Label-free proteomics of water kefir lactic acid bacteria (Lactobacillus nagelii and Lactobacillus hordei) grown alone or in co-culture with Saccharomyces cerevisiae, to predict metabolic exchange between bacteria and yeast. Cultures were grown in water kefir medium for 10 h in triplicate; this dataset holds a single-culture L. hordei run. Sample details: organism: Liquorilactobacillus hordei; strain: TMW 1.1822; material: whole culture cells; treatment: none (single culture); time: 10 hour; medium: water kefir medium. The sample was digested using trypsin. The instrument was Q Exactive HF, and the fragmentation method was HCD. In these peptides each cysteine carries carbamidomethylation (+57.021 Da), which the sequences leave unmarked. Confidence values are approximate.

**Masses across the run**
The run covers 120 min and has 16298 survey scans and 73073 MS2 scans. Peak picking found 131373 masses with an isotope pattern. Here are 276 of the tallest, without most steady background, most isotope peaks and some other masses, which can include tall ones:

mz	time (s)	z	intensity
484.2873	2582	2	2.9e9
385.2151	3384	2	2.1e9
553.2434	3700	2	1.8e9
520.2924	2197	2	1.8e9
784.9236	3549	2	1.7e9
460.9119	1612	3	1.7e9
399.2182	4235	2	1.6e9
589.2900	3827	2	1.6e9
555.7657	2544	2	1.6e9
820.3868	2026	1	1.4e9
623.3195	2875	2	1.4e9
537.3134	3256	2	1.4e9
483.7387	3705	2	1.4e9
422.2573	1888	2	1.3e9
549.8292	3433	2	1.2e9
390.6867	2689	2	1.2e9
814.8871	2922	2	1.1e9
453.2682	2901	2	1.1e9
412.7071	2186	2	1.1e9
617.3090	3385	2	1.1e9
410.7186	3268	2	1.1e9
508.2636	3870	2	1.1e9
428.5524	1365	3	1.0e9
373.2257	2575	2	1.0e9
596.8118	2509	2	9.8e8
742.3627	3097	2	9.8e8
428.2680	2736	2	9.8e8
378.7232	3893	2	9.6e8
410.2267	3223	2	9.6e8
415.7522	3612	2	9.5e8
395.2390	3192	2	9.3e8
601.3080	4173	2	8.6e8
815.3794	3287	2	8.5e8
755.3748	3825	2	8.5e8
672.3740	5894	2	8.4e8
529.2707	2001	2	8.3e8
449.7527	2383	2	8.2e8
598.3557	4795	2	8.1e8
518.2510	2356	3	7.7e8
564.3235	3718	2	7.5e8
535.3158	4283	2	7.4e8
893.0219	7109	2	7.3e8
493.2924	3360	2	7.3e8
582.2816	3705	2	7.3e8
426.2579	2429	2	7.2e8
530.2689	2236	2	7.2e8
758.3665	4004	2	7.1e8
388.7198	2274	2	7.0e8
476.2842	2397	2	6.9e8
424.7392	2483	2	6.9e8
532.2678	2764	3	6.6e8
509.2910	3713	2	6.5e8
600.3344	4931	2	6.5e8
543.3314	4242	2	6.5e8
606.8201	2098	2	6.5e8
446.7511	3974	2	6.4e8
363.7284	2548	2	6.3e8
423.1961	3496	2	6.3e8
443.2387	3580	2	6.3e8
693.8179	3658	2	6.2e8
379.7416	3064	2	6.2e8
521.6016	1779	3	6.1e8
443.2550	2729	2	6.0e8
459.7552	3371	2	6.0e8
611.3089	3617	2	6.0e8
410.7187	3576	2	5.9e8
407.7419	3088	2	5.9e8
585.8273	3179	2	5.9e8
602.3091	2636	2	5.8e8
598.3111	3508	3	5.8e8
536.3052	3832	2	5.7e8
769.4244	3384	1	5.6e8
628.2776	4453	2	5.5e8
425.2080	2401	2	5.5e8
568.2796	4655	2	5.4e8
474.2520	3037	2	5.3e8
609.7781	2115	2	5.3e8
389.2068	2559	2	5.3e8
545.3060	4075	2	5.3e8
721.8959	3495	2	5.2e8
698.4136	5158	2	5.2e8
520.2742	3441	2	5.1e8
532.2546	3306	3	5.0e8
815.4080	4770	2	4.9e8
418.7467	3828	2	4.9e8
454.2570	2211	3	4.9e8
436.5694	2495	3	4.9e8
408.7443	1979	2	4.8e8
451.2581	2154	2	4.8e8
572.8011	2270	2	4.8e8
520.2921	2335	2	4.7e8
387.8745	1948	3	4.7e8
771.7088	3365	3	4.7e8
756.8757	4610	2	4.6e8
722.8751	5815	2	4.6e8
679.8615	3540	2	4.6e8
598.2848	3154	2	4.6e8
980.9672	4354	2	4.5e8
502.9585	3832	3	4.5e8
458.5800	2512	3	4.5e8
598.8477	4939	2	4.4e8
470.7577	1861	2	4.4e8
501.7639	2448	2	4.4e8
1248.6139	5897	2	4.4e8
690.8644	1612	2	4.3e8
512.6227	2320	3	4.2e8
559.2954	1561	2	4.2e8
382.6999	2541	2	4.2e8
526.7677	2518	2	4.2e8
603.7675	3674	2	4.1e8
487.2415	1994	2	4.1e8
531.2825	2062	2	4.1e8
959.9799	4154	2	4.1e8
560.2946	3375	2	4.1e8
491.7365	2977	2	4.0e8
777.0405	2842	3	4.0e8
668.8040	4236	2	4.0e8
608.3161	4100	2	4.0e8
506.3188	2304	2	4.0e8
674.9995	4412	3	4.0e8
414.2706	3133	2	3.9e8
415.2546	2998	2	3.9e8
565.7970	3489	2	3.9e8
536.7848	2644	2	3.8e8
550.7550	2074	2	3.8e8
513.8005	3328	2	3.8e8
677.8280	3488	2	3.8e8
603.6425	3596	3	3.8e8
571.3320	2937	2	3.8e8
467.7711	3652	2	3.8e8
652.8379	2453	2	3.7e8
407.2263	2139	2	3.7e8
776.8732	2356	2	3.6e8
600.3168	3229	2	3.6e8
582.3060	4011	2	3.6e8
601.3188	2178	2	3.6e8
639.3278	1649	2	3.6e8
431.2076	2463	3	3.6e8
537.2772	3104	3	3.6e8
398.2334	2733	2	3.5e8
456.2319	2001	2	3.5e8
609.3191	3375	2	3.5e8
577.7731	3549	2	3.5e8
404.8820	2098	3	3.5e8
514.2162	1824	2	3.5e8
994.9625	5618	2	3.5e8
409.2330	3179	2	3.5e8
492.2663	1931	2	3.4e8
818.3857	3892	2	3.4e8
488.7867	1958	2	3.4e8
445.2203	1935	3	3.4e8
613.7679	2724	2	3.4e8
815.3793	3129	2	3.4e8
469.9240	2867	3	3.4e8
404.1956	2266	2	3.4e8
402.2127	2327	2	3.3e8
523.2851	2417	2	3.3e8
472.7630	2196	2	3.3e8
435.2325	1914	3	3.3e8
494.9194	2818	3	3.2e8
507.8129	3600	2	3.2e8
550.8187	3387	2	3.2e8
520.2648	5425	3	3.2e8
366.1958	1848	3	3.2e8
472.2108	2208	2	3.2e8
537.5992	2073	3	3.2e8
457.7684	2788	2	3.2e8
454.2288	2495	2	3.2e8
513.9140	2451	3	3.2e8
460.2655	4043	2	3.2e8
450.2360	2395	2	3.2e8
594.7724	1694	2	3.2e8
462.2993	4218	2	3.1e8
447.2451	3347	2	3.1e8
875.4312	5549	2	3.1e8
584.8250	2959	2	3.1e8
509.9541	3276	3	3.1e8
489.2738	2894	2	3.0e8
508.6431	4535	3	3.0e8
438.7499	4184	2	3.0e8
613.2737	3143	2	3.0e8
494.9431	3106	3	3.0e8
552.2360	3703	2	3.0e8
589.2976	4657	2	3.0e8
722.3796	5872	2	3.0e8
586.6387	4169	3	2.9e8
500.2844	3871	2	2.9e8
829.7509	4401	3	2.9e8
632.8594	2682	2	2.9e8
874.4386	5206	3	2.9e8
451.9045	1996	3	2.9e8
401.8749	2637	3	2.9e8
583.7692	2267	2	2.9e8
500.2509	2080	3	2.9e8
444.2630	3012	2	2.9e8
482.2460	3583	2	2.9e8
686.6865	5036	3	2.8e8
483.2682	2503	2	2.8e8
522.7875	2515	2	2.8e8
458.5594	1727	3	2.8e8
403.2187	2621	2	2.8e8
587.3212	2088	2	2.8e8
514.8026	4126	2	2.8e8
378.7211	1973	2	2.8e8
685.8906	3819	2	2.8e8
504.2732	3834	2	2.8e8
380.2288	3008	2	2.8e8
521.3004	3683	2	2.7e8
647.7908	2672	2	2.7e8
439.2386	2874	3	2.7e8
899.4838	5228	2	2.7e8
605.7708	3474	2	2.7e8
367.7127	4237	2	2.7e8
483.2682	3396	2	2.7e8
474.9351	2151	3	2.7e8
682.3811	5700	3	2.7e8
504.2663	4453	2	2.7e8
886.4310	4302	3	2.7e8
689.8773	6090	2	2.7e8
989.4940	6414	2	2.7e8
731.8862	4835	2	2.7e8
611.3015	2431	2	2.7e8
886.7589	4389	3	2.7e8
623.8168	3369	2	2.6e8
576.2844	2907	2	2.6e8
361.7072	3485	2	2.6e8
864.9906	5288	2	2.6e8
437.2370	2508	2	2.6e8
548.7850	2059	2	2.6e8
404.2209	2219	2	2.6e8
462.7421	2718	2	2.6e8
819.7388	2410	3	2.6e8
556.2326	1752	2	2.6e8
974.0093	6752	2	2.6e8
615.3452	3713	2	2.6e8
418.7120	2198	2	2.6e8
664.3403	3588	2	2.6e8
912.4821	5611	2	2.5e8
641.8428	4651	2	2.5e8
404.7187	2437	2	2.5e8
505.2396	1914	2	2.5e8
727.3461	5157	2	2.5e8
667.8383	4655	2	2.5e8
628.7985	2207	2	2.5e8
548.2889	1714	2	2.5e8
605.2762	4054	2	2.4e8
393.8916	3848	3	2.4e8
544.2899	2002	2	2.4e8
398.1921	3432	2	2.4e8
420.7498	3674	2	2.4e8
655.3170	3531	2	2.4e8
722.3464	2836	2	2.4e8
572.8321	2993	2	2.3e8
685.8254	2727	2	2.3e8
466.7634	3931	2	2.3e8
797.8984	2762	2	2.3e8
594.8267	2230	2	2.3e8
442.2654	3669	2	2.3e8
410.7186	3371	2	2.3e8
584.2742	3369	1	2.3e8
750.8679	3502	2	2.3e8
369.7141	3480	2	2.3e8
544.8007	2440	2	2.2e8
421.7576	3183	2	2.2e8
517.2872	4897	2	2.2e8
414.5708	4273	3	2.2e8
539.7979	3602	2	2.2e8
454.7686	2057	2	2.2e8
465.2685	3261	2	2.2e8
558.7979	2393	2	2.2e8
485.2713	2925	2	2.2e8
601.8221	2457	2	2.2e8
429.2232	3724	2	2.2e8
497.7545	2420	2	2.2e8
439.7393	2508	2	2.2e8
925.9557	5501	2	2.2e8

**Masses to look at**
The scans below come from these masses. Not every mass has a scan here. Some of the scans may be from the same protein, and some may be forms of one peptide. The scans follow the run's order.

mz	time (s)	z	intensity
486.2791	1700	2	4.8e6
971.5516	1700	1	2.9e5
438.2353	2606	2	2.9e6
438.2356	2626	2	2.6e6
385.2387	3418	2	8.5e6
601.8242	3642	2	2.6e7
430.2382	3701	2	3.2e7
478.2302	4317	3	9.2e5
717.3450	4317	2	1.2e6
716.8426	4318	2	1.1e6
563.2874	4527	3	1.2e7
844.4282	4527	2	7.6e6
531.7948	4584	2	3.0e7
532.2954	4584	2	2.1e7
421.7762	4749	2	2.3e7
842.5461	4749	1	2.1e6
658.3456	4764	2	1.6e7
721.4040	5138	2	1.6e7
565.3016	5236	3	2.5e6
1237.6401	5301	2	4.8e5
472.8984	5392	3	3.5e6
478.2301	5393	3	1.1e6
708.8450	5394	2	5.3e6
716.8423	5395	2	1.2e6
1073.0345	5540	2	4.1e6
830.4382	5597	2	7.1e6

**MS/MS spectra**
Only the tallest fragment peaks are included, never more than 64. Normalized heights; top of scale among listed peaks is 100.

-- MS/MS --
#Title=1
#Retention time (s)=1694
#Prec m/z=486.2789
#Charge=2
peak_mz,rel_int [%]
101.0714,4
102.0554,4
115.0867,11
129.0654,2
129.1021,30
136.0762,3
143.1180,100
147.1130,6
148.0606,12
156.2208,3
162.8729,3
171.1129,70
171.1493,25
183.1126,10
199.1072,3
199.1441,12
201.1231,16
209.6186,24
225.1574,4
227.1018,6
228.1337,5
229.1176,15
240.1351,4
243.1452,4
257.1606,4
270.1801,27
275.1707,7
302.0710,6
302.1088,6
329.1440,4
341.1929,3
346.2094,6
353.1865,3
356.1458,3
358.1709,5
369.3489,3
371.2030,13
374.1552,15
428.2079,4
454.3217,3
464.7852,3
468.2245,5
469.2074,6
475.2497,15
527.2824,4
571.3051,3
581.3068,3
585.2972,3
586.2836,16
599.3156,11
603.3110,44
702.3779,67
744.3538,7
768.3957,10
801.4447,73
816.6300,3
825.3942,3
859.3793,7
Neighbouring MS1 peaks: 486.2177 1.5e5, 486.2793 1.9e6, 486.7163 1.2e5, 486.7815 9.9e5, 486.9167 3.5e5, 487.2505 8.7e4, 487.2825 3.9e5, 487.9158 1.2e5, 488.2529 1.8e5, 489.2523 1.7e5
Fragment annotation: 147.11 y1, 275.17 y2, 346.21 y3, 475.25 y4, 603.31 y5, 702.38 y6, 801.44 y7, 171.11 b2, 270.18 b3, 129.10 y1-H2O, 257.16 y2-H2O, 585.30 y5-H2O, 586.28 y5-NH3, 143.12 a2, 171.15 int. VV-CO, 199.14 int. VV, 228.13 int. VQ, 329.14 int. QEA, 101.07 imm Q, 102.06 imm E
Top hit: AVVVQEAQK
Assignment confidence: very strong, 99%
Protein: Alpha-ketoacid dehydrogenase subunit beta (BSQ49_00270, A0A3S6QLL6, Liquorilactobacillus hordei)

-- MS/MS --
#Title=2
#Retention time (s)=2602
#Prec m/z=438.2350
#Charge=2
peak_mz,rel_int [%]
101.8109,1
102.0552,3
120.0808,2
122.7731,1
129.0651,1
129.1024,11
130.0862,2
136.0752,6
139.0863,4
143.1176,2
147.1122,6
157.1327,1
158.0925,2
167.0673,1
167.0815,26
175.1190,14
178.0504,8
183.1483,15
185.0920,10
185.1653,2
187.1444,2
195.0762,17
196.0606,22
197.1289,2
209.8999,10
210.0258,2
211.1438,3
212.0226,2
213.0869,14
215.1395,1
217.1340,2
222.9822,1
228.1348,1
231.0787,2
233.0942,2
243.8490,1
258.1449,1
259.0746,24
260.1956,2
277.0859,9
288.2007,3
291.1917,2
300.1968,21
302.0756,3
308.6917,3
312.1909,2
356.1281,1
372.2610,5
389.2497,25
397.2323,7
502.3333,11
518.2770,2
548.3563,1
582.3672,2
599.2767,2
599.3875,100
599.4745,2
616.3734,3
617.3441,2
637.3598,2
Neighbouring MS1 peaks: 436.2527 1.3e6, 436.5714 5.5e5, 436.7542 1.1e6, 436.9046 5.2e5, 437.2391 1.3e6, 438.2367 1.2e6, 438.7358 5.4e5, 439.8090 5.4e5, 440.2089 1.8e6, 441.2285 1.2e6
Fragment annotation: 175.12 y1, 288.20 y2, 389.25 y3, 502.33 y4, 599.39 y5, 300.20 y5++, 277.09 b2, 158.09 y1-NH3, 582.37 y5-NH3, 291.19 y5-H2O++, 213.09 b2-CH4SO, 259.07 b2-H2O, 356.13 b3-H2O, 102.06 a1, 183.15 int. PI-CO, 187.14 int. IT-CO, 197.13 int. IT-H2O, 211.14 int. PI, 215.14 int. IT, 312.19 int. PIT
Top hit: EM[+15.9949]PITIR
Assignment confidence: very strong, 99%
Protein: Alpha-ketoacid dehydrogenase subunit beta (BSQ49_00270, A0A3S6QLL6, Liquorilactobacillus hordei)

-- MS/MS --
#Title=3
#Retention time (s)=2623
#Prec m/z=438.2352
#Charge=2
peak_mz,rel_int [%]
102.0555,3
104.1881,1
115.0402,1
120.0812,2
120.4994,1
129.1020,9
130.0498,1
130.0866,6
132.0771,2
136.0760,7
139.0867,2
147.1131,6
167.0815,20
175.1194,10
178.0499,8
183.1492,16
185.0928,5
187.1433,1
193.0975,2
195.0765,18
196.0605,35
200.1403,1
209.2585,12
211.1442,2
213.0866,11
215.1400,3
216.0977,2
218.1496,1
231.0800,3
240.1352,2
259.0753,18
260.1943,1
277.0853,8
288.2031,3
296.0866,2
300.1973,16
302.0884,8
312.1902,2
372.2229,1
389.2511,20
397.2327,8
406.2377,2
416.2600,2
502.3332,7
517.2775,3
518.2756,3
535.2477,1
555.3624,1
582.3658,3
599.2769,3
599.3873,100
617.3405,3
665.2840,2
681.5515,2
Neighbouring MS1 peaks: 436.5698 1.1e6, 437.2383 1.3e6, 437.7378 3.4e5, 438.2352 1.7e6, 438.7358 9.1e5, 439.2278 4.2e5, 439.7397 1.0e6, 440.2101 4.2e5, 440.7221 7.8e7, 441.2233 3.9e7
The same precursor as scan 2 and at about the same time. Recurring here: that scan's b2, y1, y2, y3, y4, y5 and y5++.
Fragment annotation: 175.12 y1, 288.20 y2, 389.25 y3, 502.33 y4, 599.39 y5, 300.20 y5++, 277.09 b2, 372.22 y3-NH3, 582.37 y5-NH3, 213.09 b2-CH4SO, 259.08 b2-H2O, 102.06 a1, 406.24 parent-CH4SO++, 183.15 int. PI-CO, 187.14 int. IT-CO, 211.14 int. PI, 215.14 int. IT, 312.19 int. PIT
Top hit: EM[+15.9949]PITIR
Assignment confidence: very strong, 99%
Protein: Alpha-ketoacid dehydrogenase subunit beta (BSQ49_00270, A0A3S6QLL6, Liquorilactobacillus hordei)

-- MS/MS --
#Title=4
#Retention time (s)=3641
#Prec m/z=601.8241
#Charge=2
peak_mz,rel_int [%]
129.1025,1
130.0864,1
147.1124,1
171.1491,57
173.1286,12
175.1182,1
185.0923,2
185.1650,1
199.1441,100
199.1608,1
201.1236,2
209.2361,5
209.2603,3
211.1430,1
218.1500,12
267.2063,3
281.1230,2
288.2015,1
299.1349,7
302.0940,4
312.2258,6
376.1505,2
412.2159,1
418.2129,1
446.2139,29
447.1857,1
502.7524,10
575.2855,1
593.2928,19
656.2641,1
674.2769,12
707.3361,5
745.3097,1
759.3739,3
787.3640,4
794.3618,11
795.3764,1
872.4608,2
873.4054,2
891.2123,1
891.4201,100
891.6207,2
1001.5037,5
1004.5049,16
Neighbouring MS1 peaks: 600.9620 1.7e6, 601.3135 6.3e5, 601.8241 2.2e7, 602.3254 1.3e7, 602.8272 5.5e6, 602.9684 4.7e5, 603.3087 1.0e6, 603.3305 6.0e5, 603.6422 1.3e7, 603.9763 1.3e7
Fragment annotation: 147.11 y1, 218.15 y2, 593.29 y5, 707.34 y6, 794.36 y7, 891.42 y8, 446.21 y8++, 1004.50 y9, 502.75 y9++, 199.14 b2, 312.23 b3, 129.10 y1-H2O, 130.09 y1-NH3, 201.12 y2-NH3, 575.29 y5-H2O, 873.41 y8-H2O, 171.15 a2, 185.09 int. PS, 211.14 int. IP, 281.12 int. PSN-H2O, 299.13 int. PSN, 376.15 int. PYD, 412.22 int. IPSN, 447.19 int. PYDA, 674.28 int. PSNPYD
Top hit: VVIPSNPYDAK
Assignment confidence: very strong, 99%
Protein: Alpha-ketoacid dehydrogenase subunit beta (BSQ49_00270, A0A3S6QLL6, Liquorilactobacillus hordei)

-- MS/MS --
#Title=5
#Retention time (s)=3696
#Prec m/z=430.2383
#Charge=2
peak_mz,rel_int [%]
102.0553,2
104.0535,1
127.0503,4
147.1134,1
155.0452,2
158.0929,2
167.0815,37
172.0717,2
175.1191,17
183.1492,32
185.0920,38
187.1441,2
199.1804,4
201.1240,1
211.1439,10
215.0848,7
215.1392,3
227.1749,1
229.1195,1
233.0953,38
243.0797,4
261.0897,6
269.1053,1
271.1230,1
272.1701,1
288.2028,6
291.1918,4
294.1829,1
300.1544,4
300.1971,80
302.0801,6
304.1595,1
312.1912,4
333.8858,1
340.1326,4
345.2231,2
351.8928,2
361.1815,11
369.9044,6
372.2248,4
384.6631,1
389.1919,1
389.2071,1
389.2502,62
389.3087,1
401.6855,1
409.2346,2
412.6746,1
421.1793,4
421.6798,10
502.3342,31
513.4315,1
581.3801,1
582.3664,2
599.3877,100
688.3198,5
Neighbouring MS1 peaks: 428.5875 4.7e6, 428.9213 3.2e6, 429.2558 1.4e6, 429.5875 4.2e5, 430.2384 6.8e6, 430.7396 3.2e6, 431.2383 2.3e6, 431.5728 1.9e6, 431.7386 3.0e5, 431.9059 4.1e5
Relative to scan 2, the neutral mass is about 15.99 Da lighter. Shared peaks include that scan's y1, y2, y3, y4, y5 and y5++. Shifted by that mass: scan 2's b2 to 261.09.
Fragment annotation: 175.12 y1, 288.20 y2, 389.25 y3, 502.33 y4, 599.39 y5, 300.20 y5++, 261.09 b2, 158.09 y1-NH3, 372.22 y3-NH3, 581.38 y5-H2O, 582.37 y5-NH3, 291.19 y5-H2O++, 243.08 b2-H2O, 340.13 b3-H2O, 102.06 a1, 233.10 a2, 183.15 int. PI-CO, 187.14 int. IT-CO, 211.14 int. PI, 215.14 int. IT, 294.18 int. PIT-H2O, 312.19 int. PIT, 104.05 imm M
Top hit: EMPITIR
Assignment confidence: very strong, 99%
Protein: Alpha-ketoacid dehydrogenase subunit beta (BSQ49_00270, A0A3S6QLL6, Liquorilactobacillus hordei)

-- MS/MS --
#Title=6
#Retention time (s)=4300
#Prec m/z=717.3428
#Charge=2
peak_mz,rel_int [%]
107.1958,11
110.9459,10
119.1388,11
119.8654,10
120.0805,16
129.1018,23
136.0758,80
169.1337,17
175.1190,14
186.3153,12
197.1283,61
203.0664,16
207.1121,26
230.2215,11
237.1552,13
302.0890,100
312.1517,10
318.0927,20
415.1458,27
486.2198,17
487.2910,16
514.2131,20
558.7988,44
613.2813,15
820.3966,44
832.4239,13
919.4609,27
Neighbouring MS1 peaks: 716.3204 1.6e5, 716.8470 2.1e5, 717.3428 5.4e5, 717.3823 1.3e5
Fragment annotation: 820.40 y6, 919.46 y7, 203.07 b2, 318.09 b3, 415.15 b4, 514.21 b5, 613.28 b6, 129.10 y1-H2O, 486.22 a5, 120.08 imm F
Top hit: SDDPVVFLEHM[+15.9949]K picked at isotope +1
Assignment confidence: moderate, 80%
Protein: Alpha-ketoacid dehydrogenase subunit beta (BSQ49_00270, A0A3S6QLL6, Liquorilactobacillus hordei), if the peptide is right

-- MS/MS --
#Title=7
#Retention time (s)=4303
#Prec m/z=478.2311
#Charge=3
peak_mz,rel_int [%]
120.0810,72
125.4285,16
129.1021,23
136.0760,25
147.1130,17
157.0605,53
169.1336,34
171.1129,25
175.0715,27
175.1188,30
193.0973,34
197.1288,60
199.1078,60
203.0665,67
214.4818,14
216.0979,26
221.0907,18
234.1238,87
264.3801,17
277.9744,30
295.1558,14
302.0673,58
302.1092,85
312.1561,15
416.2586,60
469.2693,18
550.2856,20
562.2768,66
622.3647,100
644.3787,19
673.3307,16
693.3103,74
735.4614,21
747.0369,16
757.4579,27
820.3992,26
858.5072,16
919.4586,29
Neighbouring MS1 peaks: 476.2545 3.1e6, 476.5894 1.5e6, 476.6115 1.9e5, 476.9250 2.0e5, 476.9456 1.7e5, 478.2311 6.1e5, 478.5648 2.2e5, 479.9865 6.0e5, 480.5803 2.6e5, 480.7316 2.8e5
Fragment annotation: 147.11 y1, 673.33 y5, 820.40 y6, 919.46 y7, 203.07 b2, 129.10 y1-H2O, 175.07 a2, 120.08 imm F
Top hit: SDDPVVFLEHM[+15.9949]K
Assignment confidence: strong, 90%
Protein: Alpha-ketoacid dehydrogenase subunit beta (BSQ49_00270, A0A3S6QLL6, Liquorilactobacillus hordei)

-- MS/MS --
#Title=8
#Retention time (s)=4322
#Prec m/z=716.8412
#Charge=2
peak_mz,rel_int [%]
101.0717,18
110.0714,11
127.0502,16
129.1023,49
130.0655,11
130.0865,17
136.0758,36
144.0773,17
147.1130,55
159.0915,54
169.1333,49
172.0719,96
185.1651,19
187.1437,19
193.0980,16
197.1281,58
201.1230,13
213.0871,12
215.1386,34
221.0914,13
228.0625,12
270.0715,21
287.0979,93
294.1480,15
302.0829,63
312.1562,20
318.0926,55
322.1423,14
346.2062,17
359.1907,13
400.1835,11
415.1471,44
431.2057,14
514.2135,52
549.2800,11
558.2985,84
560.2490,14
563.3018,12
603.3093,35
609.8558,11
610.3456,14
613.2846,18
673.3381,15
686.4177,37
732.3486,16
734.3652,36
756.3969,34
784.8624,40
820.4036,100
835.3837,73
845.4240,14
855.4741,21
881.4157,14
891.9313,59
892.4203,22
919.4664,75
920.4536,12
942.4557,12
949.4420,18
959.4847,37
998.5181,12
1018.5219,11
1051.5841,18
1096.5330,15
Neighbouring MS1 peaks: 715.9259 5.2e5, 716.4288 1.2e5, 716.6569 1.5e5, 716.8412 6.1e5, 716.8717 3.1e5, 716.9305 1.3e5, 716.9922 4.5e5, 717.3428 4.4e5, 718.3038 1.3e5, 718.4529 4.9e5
The same neutral mass as scan 7, in a different charge state and at about the same time. Shared peaks include scan 7's y1, y5, y6 and y7.
Fragment annotation: 147.11 y1, 294.15 y2, 431.21 y3, 560.25 y4, 673.34 y5, 820.40 y6, 919.47 y7, 1018.52 y8, 558.30 y9++, 318.09 b3, 415.15 b4, 514.21 b5, 613.28 b6, 129.10 y1-H2O, 130.09 y1-NH3, 855.47 y7-CH4SO, 312.16 int. DPV, 110.07 imm H
Top hit: SDDPVVFLEHM[+15.9949]K
Assignment confidence: very strong, 99%
Protein: Alpha-ketoacid dehydrogenase subunit beta (BSQ49_00270, A0A3S6QLL6, Liquorilactobacillus hordei)

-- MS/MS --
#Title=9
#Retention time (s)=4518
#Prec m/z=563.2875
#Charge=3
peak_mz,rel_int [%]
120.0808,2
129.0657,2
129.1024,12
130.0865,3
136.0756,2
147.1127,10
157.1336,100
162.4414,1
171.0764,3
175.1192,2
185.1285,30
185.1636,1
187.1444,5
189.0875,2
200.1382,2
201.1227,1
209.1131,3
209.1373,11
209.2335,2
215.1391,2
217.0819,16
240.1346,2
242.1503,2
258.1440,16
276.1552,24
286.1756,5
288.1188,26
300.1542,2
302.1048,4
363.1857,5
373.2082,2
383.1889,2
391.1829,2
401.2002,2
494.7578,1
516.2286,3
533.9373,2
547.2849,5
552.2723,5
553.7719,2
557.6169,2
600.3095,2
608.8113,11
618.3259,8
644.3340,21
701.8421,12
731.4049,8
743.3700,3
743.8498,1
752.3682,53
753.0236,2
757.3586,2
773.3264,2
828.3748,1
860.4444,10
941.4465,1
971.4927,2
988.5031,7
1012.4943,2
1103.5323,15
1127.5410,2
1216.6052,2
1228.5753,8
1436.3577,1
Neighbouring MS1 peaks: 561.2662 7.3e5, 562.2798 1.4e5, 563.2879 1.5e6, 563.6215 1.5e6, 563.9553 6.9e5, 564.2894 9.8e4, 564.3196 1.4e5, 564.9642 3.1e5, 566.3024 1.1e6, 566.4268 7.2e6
Fragment annotation: 147.11 y1, 276.16 y2, 391.18 y3, 547.28 y4, 618.33 y5, 731.40 y6, 860.44 y7, 988.50 y8, 494.76 y8++, 1103.53 y9, 552.27 y9++, 1216.61 y10, 608.81 y10++, 644.33 y11++, 701.84 y12++, 752.37 y13++, 185.13 b2, 286.18 b3, 401.20 b4, 129.10 y1-H2O, 130.09 y1-NH3, 258.14 y2-H2O, 600.31 y5-H2O, 971.49 y8-NH3, 743.37 y13-H2O++, 743.85 y13-NH3++, 383.19 b4-H2O, 157.13 a2, 373.21 a4, 557.62 parent-NH3+++, 187.14 int. IT-CO, 189.09 int. TD-CO, 215.14 int. IT, 217.08 int. TD, 288.12 int. TDA, 300.15 int. DAL
Top hit: AITDALDQELARDEK
Assignment confidence: very strong, 99%
Protein: Alpha-ketoacid dehydrogenase subunit beta (BSQ49_00270, A0A3S6QLL6, Liquorilactobacillus hordei)

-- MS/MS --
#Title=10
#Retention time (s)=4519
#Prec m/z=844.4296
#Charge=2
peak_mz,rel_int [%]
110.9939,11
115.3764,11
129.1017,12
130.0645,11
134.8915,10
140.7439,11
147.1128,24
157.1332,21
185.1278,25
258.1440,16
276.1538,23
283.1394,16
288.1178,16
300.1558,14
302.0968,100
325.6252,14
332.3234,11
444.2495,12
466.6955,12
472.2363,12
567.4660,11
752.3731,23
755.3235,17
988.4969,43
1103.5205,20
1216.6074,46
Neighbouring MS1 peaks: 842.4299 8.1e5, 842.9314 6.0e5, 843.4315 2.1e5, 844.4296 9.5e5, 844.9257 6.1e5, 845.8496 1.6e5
Same neutral mass as scan 9, at another charge and at about the same time. Recurring here: scan 9's b2, y1, y2, y8, y9, y10 and y13++.
Fragment annotation: 147.11 y1, 276.15 y2, 988.50 y8, 1103.52 y9, 1216.61 y10, 752.37 y13++, 185.13 b2, 472.24 b5, 129.10 y1-H2O, 258.14 y2-H2O, 157.13 a2, 288.12 int. TDA, 300.16 int. DAL
Top hit: AITDALDQELARDEK
Assignment confidence: strong, 90%
Protein: Alpha-ketoacid dehydrogenase subunit beta (BSQ49_00270, A0A3S6QLL6, Liquorilactobacillus hordei)

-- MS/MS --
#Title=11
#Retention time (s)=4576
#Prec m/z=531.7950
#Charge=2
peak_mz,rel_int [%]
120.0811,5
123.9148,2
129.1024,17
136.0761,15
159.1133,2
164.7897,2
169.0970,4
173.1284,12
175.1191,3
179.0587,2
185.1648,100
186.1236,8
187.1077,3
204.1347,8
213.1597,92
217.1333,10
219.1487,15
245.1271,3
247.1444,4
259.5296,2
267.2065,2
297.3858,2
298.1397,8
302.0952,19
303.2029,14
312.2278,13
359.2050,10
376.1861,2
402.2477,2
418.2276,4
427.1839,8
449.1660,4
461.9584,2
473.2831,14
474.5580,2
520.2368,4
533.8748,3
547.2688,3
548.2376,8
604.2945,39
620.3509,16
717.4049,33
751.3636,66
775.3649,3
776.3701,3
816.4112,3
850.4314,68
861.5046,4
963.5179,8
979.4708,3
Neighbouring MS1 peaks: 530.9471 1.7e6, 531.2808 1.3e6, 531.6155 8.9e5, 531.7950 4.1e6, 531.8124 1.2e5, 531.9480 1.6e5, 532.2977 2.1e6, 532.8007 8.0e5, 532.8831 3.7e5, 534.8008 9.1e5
Fragment annotation: 204.13 y2, 303.20 y3, 418.23 y4, 547.27 y5, 604.29 y6, 751.36 y7, 376.19 y7++, 850.43 y8, 963.52 y9, 213.16 b2, 312.23 b3, 129.10 y1-H2O, 186.12 y2-H2O, 187.11 y2-NH3, 185.16 a2, 219.15 int. VF-CO, 247.14 int. VF, 449.17 int. FGED, 120.08 imm F
Top hit: VLVFGEDVGK
Assignment confidence: very strong, 99%
Protein: Alpha-ketoacid dehydrogenase subunit beta (BSQ49_00270, A0A3S6QLL6, Liquorilactobacillus hordei)

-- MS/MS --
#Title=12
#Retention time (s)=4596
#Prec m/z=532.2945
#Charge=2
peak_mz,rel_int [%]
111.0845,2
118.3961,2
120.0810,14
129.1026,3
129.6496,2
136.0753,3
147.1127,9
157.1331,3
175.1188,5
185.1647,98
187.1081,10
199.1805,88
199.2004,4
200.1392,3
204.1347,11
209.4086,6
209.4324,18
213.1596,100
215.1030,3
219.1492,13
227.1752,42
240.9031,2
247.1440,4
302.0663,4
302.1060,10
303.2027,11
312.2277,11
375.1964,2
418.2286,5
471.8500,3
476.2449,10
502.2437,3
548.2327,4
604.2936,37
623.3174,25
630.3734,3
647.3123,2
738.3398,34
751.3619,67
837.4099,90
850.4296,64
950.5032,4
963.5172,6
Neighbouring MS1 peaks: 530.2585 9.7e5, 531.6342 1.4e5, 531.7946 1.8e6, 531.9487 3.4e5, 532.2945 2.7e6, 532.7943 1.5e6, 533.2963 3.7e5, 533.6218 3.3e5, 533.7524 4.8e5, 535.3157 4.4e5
Fragment annotation: 147.11 y1, 204.13 y2, 303.20 y3, 418.23 y4, 604.29 y6, 751.36 y7, 850.43 y8, 963.52 y9, 213.16 b2, 312.23 b3, 129.10 y1-H2O, 187.11 y2-NH3, 185.16 a2, 215.10 int. DV, 219.15 int. VF-CO, 247.14 int. VF, 120.08 imm F
Top hit: VLVFGEDVGK picked at isotope +1
Assignment confidence: very strong, 99%
Protein: Alpha-ketoacid dehydrogenase subunit beta (BSQ49_00270, A0A3S6QLL6, Liquorilactobacillus hordei)

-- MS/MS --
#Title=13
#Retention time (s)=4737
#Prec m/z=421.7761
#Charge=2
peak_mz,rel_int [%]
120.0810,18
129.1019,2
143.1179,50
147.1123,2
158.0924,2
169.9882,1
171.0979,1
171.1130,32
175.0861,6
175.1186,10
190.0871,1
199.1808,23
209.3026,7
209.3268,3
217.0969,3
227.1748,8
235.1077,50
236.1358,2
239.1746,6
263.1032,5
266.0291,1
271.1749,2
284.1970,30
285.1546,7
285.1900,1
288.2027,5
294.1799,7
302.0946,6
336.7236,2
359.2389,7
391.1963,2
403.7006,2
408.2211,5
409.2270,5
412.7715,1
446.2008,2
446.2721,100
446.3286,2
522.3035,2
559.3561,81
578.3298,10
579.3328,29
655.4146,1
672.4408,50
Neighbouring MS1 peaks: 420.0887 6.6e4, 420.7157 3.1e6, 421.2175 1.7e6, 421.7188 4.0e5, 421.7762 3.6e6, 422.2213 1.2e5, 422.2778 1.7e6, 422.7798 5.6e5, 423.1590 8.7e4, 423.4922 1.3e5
Fragment annotation: 175.12 y1, 288.20 y2, 359.24 y3, 446.27 y4, 559.36 y5, 672.44 y6, 336.72 y6++, 171.11 b2, 284.20 b3, 158.09 y1-NH3, 271.17 y2-NH3, 655.41 y6-NH3, 143.12 a2, 412.77 parent-H2O++, 199.18 int. LL-CO, 227.17 int. LL
Top hit: GLLISAIR
Assignment confidence: very strong, 99%
Protein: Alpha-ketoacid dehydrogenase subunit beta (BSQ49_00270, A0A3S6QLL6, Liquorilactobacillus hordei)

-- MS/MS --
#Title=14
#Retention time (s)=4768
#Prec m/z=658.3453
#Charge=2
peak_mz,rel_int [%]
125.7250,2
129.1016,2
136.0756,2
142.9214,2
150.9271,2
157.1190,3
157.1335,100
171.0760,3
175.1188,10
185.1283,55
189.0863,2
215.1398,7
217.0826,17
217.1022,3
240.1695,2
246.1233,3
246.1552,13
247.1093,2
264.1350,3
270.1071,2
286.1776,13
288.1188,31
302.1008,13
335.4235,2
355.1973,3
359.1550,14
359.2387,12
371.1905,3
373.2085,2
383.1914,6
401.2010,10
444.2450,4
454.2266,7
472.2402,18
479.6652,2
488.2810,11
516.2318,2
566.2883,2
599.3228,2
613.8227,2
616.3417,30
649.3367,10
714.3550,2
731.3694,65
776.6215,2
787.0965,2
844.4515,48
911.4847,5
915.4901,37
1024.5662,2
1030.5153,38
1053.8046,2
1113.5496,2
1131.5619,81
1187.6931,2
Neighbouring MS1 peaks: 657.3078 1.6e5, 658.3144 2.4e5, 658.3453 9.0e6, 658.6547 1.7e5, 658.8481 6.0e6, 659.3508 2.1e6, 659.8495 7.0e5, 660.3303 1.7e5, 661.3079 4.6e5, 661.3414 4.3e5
Compared with scan 9, the neutral mass is about 372.16 Da lighter. The peaks in common include scan 9's b2, b3 and b4. Shifted by that mass: scan 9's y4 to 175.12 (y1 here), y5 to 246.16 (y2 here), y6 to 359.24 (y3 here), y7 to 488.28 (y4 here), y8 to 616.34 (y5 here).
Fragment annotation: 175.12 y1, 246.16 y2, 359.24 y3, 488.28 y4, 616.34 y5, 731.37 y6, 844.45 y7, 915.49 y8, 1030.52 y9, 1131.56 y10, 566.29 y10++, 185.13 b2, 286.18 b3, 401.20 b4, 472.24 b5, 1113.55 y10-H2O, 613.82 y11-H2O++, 383.19 b4-H2O, 454.23 b5-H2O, 157.13 a2, 373.21 a4, 444.25 a5, 649.34 parent-H2O++, 189.09 int. TD-CO, 215.14 int. IT, 217.08 int. TD, 270.11 int. TDA-H2O, 288.12 int. TDA, 371.19 int. QEL
Top hit: AITDALDQELAR
Assignment confidence: very strong, 99%
Protein: Alpha-ketoacid dehydrogenase subunit beta (BSQ49_00270, A0A3S6QLL6, Liquorilactobacillus hordei)

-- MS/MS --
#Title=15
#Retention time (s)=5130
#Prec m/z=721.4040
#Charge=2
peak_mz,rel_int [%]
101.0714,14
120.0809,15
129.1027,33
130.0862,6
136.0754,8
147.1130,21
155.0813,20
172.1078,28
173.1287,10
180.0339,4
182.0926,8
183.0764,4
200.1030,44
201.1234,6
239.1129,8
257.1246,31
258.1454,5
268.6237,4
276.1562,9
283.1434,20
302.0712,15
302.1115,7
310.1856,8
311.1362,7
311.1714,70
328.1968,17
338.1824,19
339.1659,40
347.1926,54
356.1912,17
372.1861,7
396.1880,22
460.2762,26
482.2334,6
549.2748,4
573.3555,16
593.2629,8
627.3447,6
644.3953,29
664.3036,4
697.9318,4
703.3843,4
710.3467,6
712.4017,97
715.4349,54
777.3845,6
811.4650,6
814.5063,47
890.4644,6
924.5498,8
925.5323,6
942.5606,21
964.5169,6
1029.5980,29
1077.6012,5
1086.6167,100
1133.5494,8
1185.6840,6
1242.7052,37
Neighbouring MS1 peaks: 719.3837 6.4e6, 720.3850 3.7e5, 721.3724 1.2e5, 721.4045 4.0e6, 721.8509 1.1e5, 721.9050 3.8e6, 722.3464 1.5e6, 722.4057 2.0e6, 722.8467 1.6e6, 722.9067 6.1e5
Fragment annotation: 147.11 y1, 276.16 y2, 347.19 y3, 460.28 y4, 573.36 y5, 644.40 y6, 715.43 y7, 814.51 y8, 942.56 y9, 1029.60 y10, 1086.62 y11, 1185.68 y12, 1242.71 y13, 200.10 b2, 257.12 b3, 356.19 b4, 129.10 y1-H2O, 130.09 y1-NH3, 258.15 y2-H2O, 924.55 y9-H2O, 925.53 y9-NH3, 182.09 b2-H2O, 183.08 b2-NH3, 239.11 b3-H2O, 338.18 b4-H2O, 339.17 b4-NH3, 396.19 b5-NH3, 482.23 b6-H2O, 710.35 b8-NH3, 964.52 b11-H2O, 1077.60 b12-H2O, 101.07 a1, 172.11 a2, 328.20 a4, 712.40 parent-H2O++, 372.19 int. VGSQ
Top hit: QAGVGSQVAALIAEK
Assignment confidence: very strong, 99%
Protein: Alpha-ketoacid dehydrogenase subunit beta (BSQ49_00270, A0A3S6QLL6, Liquorilactobacillus hordei)

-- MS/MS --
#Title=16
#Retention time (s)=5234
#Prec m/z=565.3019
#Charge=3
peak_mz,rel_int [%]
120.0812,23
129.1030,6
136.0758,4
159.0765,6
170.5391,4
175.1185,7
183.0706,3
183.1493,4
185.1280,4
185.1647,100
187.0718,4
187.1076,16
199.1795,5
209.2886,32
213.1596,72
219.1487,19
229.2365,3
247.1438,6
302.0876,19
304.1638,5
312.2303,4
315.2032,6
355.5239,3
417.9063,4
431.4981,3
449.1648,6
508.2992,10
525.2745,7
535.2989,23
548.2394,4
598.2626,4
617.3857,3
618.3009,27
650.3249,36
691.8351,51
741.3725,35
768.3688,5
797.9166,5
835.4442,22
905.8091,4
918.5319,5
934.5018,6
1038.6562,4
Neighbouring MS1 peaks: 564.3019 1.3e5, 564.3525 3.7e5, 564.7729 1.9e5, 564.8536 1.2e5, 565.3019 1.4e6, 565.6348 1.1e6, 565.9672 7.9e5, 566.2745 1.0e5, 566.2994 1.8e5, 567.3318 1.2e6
Compared with scan 11, the neutral mass is about 631.31 Da heavier. Shared peaks include scan 11's b2 and b3. Moved by the same mass, divided by the ion's charge: that scan's y2 to 835.44 (y8 here), y3 to 934.50 (y9 here), y7++ to 691.84 (y13++ here).
Fragment annotation: 175.12 y1, 535.30 y5, 650.32 y6, 835.44 y8, 934.50 y9, 525.27 y10++, 618.30 y12++, 691.84 y13++, 741.37 y14++, 797.92 y15++, 213.16 b2, 312.23 b3, 185.16 a2, 159.08 int. GE-CO, 187.07 int. GE, 219.15 int. VF-CO, 247.14 int. VF, 304.16 int. VFG, 449.16 int. FGED, 120.08 imm F
Top hit: VLVFGEDVGKN[+0.9840]GGVFR
Assignment confidence: very strong, 99%
Protein: Alpha-ketoacid dehydrogenase subunit beta (BSQ49_00270, A0A3S6QLL6, Liquorilactobacillus hordei)

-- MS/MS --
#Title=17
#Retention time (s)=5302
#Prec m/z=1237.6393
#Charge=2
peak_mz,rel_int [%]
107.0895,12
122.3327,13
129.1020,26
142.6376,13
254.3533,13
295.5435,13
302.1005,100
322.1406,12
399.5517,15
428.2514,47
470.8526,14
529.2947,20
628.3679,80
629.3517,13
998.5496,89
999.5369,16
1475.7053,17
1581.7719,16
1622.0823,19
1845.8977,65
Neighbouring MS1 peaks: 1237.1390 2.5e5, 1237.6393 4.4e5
Fragment annotation: 998.55 y9, 1845.90 y16, 529.29 b5, 628.37 b6, 1475.71 b13, 129.10 y1-H2O
Top hit: SIKAEVPDEEYTIPLDEANIVK picked at isotope +1
Assignment confidence: weak, 60%
Protein: Alpha-ketoacid dehydrogenase subunit beta (BSQ49_00270, A0A3S6QLL6, Liquorilactobacillus hordei), if the peptide is right

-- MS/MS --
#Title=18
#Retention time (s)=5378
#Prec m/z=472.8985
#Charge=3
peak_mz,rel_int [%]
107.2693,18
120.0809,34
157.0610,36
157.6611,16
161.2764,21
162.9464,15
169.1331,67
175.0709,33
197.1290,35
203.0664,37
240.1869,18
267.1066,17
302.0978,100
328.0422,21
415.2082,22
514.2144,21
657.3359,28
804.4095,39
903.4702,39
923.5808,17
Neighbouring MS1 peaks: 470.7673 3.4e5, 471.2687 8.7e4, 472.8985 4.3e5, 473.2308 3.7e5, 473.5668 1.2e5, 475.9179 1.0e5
Relative to scan 8, this peptide measures about 15.99 Da lighter. The peaks in common include that scan's b5. Shifted by that mass: that scan's y3 to 415.21, y5 to 657.34, y6 to 804.41, y7 to 903.47.
Fragment annotation: 415.21 y3, 657.34 y5, 804.41 y6, 903.47 y7, 203.07 b2, 514.21 b5, 175.07 a2, 120.08 imm F
Top hit: SDDPVVFLEHMK
Assignment confidence: strong, 90%
Protein: Alpha-ketoacid dehydrogenase subunit beta (BSQ49_00270, A0A3S6QLL6, Liquorilactobacillus hordei)

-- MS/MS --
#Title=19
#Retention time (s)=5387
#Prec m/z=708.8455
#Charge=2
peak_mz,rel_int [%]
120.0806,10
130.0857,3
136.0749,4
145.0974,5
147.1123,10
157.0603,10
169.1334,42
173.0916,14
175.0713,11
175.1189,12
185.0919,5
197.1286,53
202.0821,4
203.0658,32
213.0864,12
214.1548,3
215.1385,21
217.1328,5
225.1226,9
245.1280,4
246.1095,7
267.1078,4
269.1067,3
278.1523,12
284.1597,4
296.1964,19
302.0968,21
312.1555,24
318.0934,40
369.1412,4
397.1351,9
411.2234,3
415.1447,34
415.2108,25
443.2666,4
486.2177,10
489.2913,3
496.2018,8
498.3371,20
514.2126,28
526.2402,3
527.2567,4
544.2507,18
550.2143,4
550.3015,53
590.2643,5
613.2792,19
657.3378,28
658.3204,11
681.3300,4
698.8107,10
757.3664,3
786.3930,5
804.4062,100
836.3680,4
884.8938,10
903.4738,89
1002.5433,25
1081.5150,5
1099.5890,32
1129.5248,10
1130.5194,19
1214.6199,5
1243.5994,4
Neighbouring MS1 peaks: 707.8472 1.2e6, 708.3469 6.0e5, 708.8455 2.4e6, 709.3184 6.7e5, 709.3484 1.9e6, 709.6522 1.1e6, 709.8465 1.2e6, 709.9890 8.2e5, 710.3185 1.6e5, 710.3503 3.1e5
Same neutral mass as scan 18, at another charge and at about the same time. Recurring here: that scan's b2, b5, y3, y5, y6 and y7.
Fragment annotation: 147.11 y1, 278.15 y2, 415.21 y3, 544.25 y4, 657.34 y5, 804.41 y6, 903.47 y7, 1002.54 y8, 1099.59 y9, 550.30 y9++, 1214.62 y10, 203.07 b2, 318.09 b3, 415.14 b4, 514.21 b5, 613.28 b6, 130.09 y1-NH3, 526.24 y4-H2O, 786.39 y6-H2O, 397.14 b4-H2O, 496.20 b5-H2O, 175.07 a2, 486.22 a5, 169.13 int. PV-CO, 185.09 int. DP-CO, 197.13 int. PV, 213.09 int. DP, 267.11 int. EH, 269.11 int. HM, 296.20 int. PVV, 312.16 int. DPV, 411.22 int. DPVV, 443.27 int. PVVF, 527.26 int. FLEH, 120.08 imm F
Top hit: SDDPVVFLEHMK
Assignment confidence: very strong, 99%
Protein: Alpha-ketoacid dehydrogenase subunit beta (BSQ49_00270, A0A3S6QLL6, Liquorilactobacillus hordei)

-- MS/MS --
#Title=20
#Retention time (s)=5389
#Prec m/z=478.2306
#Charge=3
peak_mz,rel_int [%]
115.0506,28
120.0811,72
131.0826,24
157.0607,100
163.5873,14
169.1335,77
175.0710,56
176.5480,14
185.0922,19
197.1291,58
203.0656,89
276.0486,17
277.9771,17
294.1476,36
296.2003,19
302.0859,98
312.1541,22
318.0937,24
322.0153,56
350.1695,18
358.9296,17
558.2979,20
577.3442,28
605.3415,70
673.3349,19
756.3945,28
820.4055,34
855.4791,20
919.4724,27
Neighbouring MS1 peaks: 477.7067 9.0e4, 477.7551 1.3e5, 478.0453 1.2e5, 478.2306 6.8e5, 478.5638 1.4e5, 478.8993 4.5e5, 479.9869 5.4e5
The same precursor as scan 7, but 18 min later. The peaks in common include scan 7's b2, y5, y6 and y7.
Fragment annotation: 294.15 y2, 673.33 y5, 820.41 y6, 919.47 y7, 558.30 y9++, 203.07 b2, 318.09 b3, 855.48 y7-CH4SO, 175.07 a2, 312.15 int. DPV, 120.08 imm F
Top hit: SDDPVVFLEHM[+15.9949]K
Assignment confidence: very strong, 99%
Protein: Alpha-ketoacid dehydrogenase subunit beta (BSQ49_00270, A0A3S6QLL6, Liquorilactobacillus hordei)

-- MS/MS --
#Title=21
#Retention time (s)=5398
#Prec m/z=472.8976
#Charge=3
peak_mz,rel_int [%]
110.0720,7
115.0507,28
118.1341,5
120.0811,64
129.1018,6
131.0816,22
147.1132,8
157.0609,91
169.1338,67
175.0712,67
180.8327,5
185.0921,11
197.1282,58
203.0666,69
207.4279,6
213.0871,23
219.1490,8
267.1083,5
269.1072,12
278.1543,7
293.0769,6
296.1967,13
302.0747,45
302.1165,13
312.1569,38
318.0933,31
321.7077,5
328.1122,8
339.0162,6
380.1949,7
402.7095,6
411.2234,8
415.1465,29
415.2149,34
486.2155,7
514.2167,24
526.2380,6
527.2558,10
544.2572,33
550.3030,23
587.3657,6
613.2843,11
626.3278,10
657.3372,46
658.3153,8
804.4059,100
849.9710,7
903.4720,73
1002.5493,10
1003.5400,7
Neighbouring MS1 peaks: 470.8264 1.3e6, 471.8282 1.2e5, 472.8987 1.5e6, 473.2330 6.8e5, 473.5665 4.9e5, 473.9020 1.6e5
The same precursor as scan 18 and at about the same time. Recurring here: that scan's b2, b5, y3, y5, y6 and y7.
Fragment annotation: 147.11 y1, 278.15 y2, 415.21 y3, 544.26 y4, 657.34 y5, 804.41 y6, 402.71 y6++, 903.47 y7, 1002.55 y8, 550.30 y9++, 203.07 b2, 318.09 b3, 415.15 b4, 514.22 b5, 613.28 b6, 129.10 y1-H2O, 526.24 y4-H2O, 175.07 a2, 169.13 int. PV-CO, 185.09 int. DP-CO, 197.13 int. PV, 213.09 int. DP, 267.11 int. EH, 269.11 int. HM, 296.20 int. PVV, 312.16 int. DPV, 328.11 int. DDP, 380.19 int. LEH, 411.22 int. DPVV, 110.07 imm H, 120.08 imm F
Top hit: SDDPVVFLEHMK
Assignment confidence: very strong, 99%
Protein: Alpha-ketoacid dehydrogenase subunit beta (BSQ49_00270, A0A3S6QLL6, Liquorilactobacillus hordei)

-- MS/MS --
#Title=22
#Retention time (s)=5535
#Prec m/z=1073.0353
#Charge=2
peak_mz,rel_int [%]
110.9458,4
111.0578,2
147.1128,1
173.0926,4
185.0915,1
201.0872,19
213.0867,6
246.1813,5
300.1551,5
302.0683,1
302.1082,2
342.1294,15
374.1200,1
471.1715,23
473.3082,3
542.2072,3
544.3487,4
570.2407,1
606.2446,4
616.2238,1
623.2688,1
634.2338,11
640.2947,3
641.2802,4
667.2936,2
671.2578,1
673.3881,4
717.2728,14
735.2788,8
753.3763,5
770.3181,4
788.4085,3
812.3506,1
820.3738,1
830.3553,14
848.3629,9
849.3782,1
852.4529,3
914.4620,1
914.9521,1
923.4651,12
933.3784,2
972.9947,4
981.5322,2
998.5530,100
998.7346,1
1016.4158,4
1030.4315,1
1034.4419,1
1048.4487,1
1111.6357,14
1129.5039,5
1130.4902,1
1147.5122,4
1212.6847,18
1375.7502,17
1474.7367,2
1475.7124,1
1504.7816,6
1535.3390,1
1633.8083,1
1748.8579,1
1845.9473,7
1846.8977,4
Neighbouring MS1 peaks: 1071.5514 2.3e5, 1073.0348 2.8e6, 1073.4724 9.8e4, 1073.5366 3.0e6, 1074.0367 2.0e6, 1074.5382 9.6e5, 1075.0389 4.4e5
Fragment annotation: 147.11 y1, 246.18 y2, 473.31 y4, 544.35 y5, 673.39 y6, 788.41 y7, 998.55 y9, 1111.64 y10, 1212.68 y11, 1375.75 y12, 1504.78 y13, 1748.86 y15, 923.47 y16++, 972.99 y17++, 201.09 b2, 300.16 b3, 641.28 b6, 770.32 b7, 933.38 b8, 1034.44 b9, 1147.51 b10, 981.53 y9-NH3, 914.46 y16-H2O++, 914.95 y16-NH3++, 623.27 b6-H2O, 1016.42 b9-H2O, 1129.50 b10-H2O, 173.09 a2, 185.09 int. PD-CO, 213.09 int. PD, 342.13 int. PDE, 374.12 int. DEE, 471.17 int. PDEE, 634.23 int. PDEEY, 640.29 int. PLDEAN, 735.28 int. PDEEYT
Top hit: AEVPDEEYTIPLDEANIVK
Assignment confidence: very strong, 99%
Protein: Alpha-ketoacid dehydrogenase subunit beta (BSQ49_00270, A0A3S6QLL6, Liquorilactobacillus hordei)

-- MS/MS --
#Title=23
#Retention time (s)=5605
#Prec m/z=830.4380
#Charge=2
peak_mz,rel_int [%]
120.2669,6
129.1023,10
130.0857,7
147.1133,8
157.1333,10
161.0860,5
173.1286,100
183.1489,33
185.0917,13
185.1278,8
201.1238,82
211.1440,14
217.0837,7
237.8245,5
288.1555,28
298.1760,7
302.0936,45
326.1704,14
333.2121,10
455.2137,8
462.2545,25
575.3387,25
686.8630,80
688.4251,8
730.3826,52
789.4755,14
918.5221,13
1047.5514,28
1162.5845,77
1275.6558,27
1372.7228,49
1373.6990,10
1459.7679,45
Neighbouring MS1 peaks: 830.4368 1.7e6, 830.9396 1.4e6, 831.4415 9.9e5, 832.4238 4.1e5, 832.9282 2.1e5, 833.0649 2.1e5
Fragment annotation: 147.11 y1, 333.21 y3, 462.25 y4, 575.34 y5, 688.43 y6, 789.48 y7, 918.52 y8, 1047.55 y9, 1162.58 y10, 1275.66 y11, 1372.72 y12, 686.86 y12++, 1459.77 y13, 730.38 y13++, 201.12 b2, 288.16 b3, 129.10 y1-H2O, 130.09 y1-NH3, 173.13 a2, 183.15 int. PI-CO, 185.09 int. SP, 211.14 int. PI, 217.08 int. ES, 298.18 int. SPI, 326.17 int. PID, 455.21 int. PIDE
Top hit: TVSPIDEETILESVK
Assignment confidence: very strong, 99%
Protein: Alpha-ketoacid dehydrogenase subunit beta (BSQ49_00270, A0A3S6QLL6, Liquorilactobacillus hordei)

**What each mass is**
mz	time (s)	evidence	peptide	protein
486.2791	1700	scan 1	AVVVQEAQK	Alpha-ketoacid dehydrogenase subunit beta (A0A3S6QLL6)
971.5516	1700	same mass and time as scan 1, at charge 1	AVVVQEAQK	Alpha-ketoacid dehydrogenase subunit beta (A0A3S6QLL6)
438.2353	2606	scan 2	EM[+15.9949]PITIR	Alpha-ketoacid dehydrogenase subunit beta (A0A3S6QLL6)
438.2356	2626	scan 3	EM[+15.9949]PITIR	Alpha-ketoacid dehydrogenase subunit beta (A0A3S6QLL6)
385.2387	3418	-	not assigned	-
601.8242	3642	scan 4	VVIPSNPYDAK	Alpha-ketoacid dehydrogenase subunit beta (A0A3S6QLL6)
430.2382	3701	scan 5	EMPITIR	Alpha-ketoacid dehydrogenase subunit beta (A0A3S6QLL6)
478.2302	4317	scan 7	SDDPVVFLEHM[+15.9949]K	Alpha-ketoacid dehydrogenase subunit beta (A0A3S6QLL6)
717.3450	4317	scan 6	SDDPVVFLEHM[+15.9949]K picked at isotope +1 (uncertain)	Alpha-ketoacid dehydrogenase subunit beta (A0A3S6QLL6), if the peptide is right
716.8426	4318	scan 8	SDDPVVFLEHM[+15.9949]K	Alpha-ketoacid dehydrogenase subunit beta (A0A3S6QLL6)
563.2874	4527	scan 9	AITDALDQELARDEK	Alpha-ketoacid dehydrogenase subunit beta (A0A3S6QLL6)
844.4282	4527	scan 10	AITDALDQELARDEK	Alpha-ketoacid dehydrogenase subunit beta (A0A3S6QLL6)
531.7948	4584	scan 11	VLVFGEDVGK	Alpha-ketoacid dehydrogenase subunit beta (A0A3S6QLL6)
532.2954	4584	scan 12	VLVFGEDVGK picked at isotope +1	Alpha-ketoacid dehydrogenase subunit beta (A0A3S6QLL6)
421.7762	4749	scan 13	GLLISAIR	Alpha-ketoacid dehydrogenase subunit beta (A0A3S6QLL6)
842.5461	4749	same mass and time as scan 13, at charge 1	GLLISAIR	Alpha-ketoacid dehydrogenase subunit beta (A0A3S6QLL6)
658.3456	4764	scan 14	AITDALDQELAR	Alpha-ketoacid dehydrogenase subunit beta (A0A3S6QLL6)
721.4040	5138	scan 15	QAGVGSQVAALIAEK	Alpha-ketoacid dehydrogenase subunit beta (A0A3S6QLL6)
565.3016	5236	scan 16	VLVFGEDVGKN[+0.9840]GGVFR	Alpha-ketoacid dehydrogenase subunit beta (A0A3S6QLL6)
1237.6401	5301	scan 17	SIKAEVPDEEYTIPLDEANIVK picked at isotope +1 (uncertain)	Alpha-ketoacid dehydrogenase subunit beta (A0A3S6QLL6), if the peptide is right
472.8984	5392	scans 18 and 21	SDDPVVFLEHMK	Alpha-ketoacid dehydrogenase subunit beta (A0A3S6QLL6)
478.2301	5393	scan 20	SDDPVVFLEHM[+15.9949]K	Alpha-ketoacid dehydrogenase subunit beta (A0A3S6QLL6)
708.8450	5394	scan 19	SDDPVVFLEHMK	Alpha-ketoacid dehydrogenase subunit beta (A0A3S6QLL6)
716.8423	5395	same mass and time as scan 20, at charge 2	SDDPVVFLEHM[+15.9949]K	Alpha-ketoacid dehydrogenase subunit beta (A0A3S6QLL6)
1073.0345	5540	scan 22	AEVPDEEYTIPLDEANIVK	Alpha-ketoacid dehydrogenase subunit beta (A0A3S6QLL6)
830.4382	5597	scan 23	TVSPIDEETILESVK	Alpha-ketoacid dehydrogenase subunit beta (A0A3S6QLL6)

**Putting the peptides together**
- Scans 1, 2, 3, 4, 5, 7, 8, 9, 10, 11, 12, 13, 14, 15, 16, 18, 19, 20, 21, 22 and 23: 12 peptides of Alpha-ketoacid dehydrogenase subunit beta (BSQ49_00270, A0A3S6QLL6, Liquorilactobacillus hordei). These scans cover residues 9-39, 110-116, 145-175, 182-200, 238-252 and 257-280 of its 325 residues. Scans 6 and 17 may belong here too.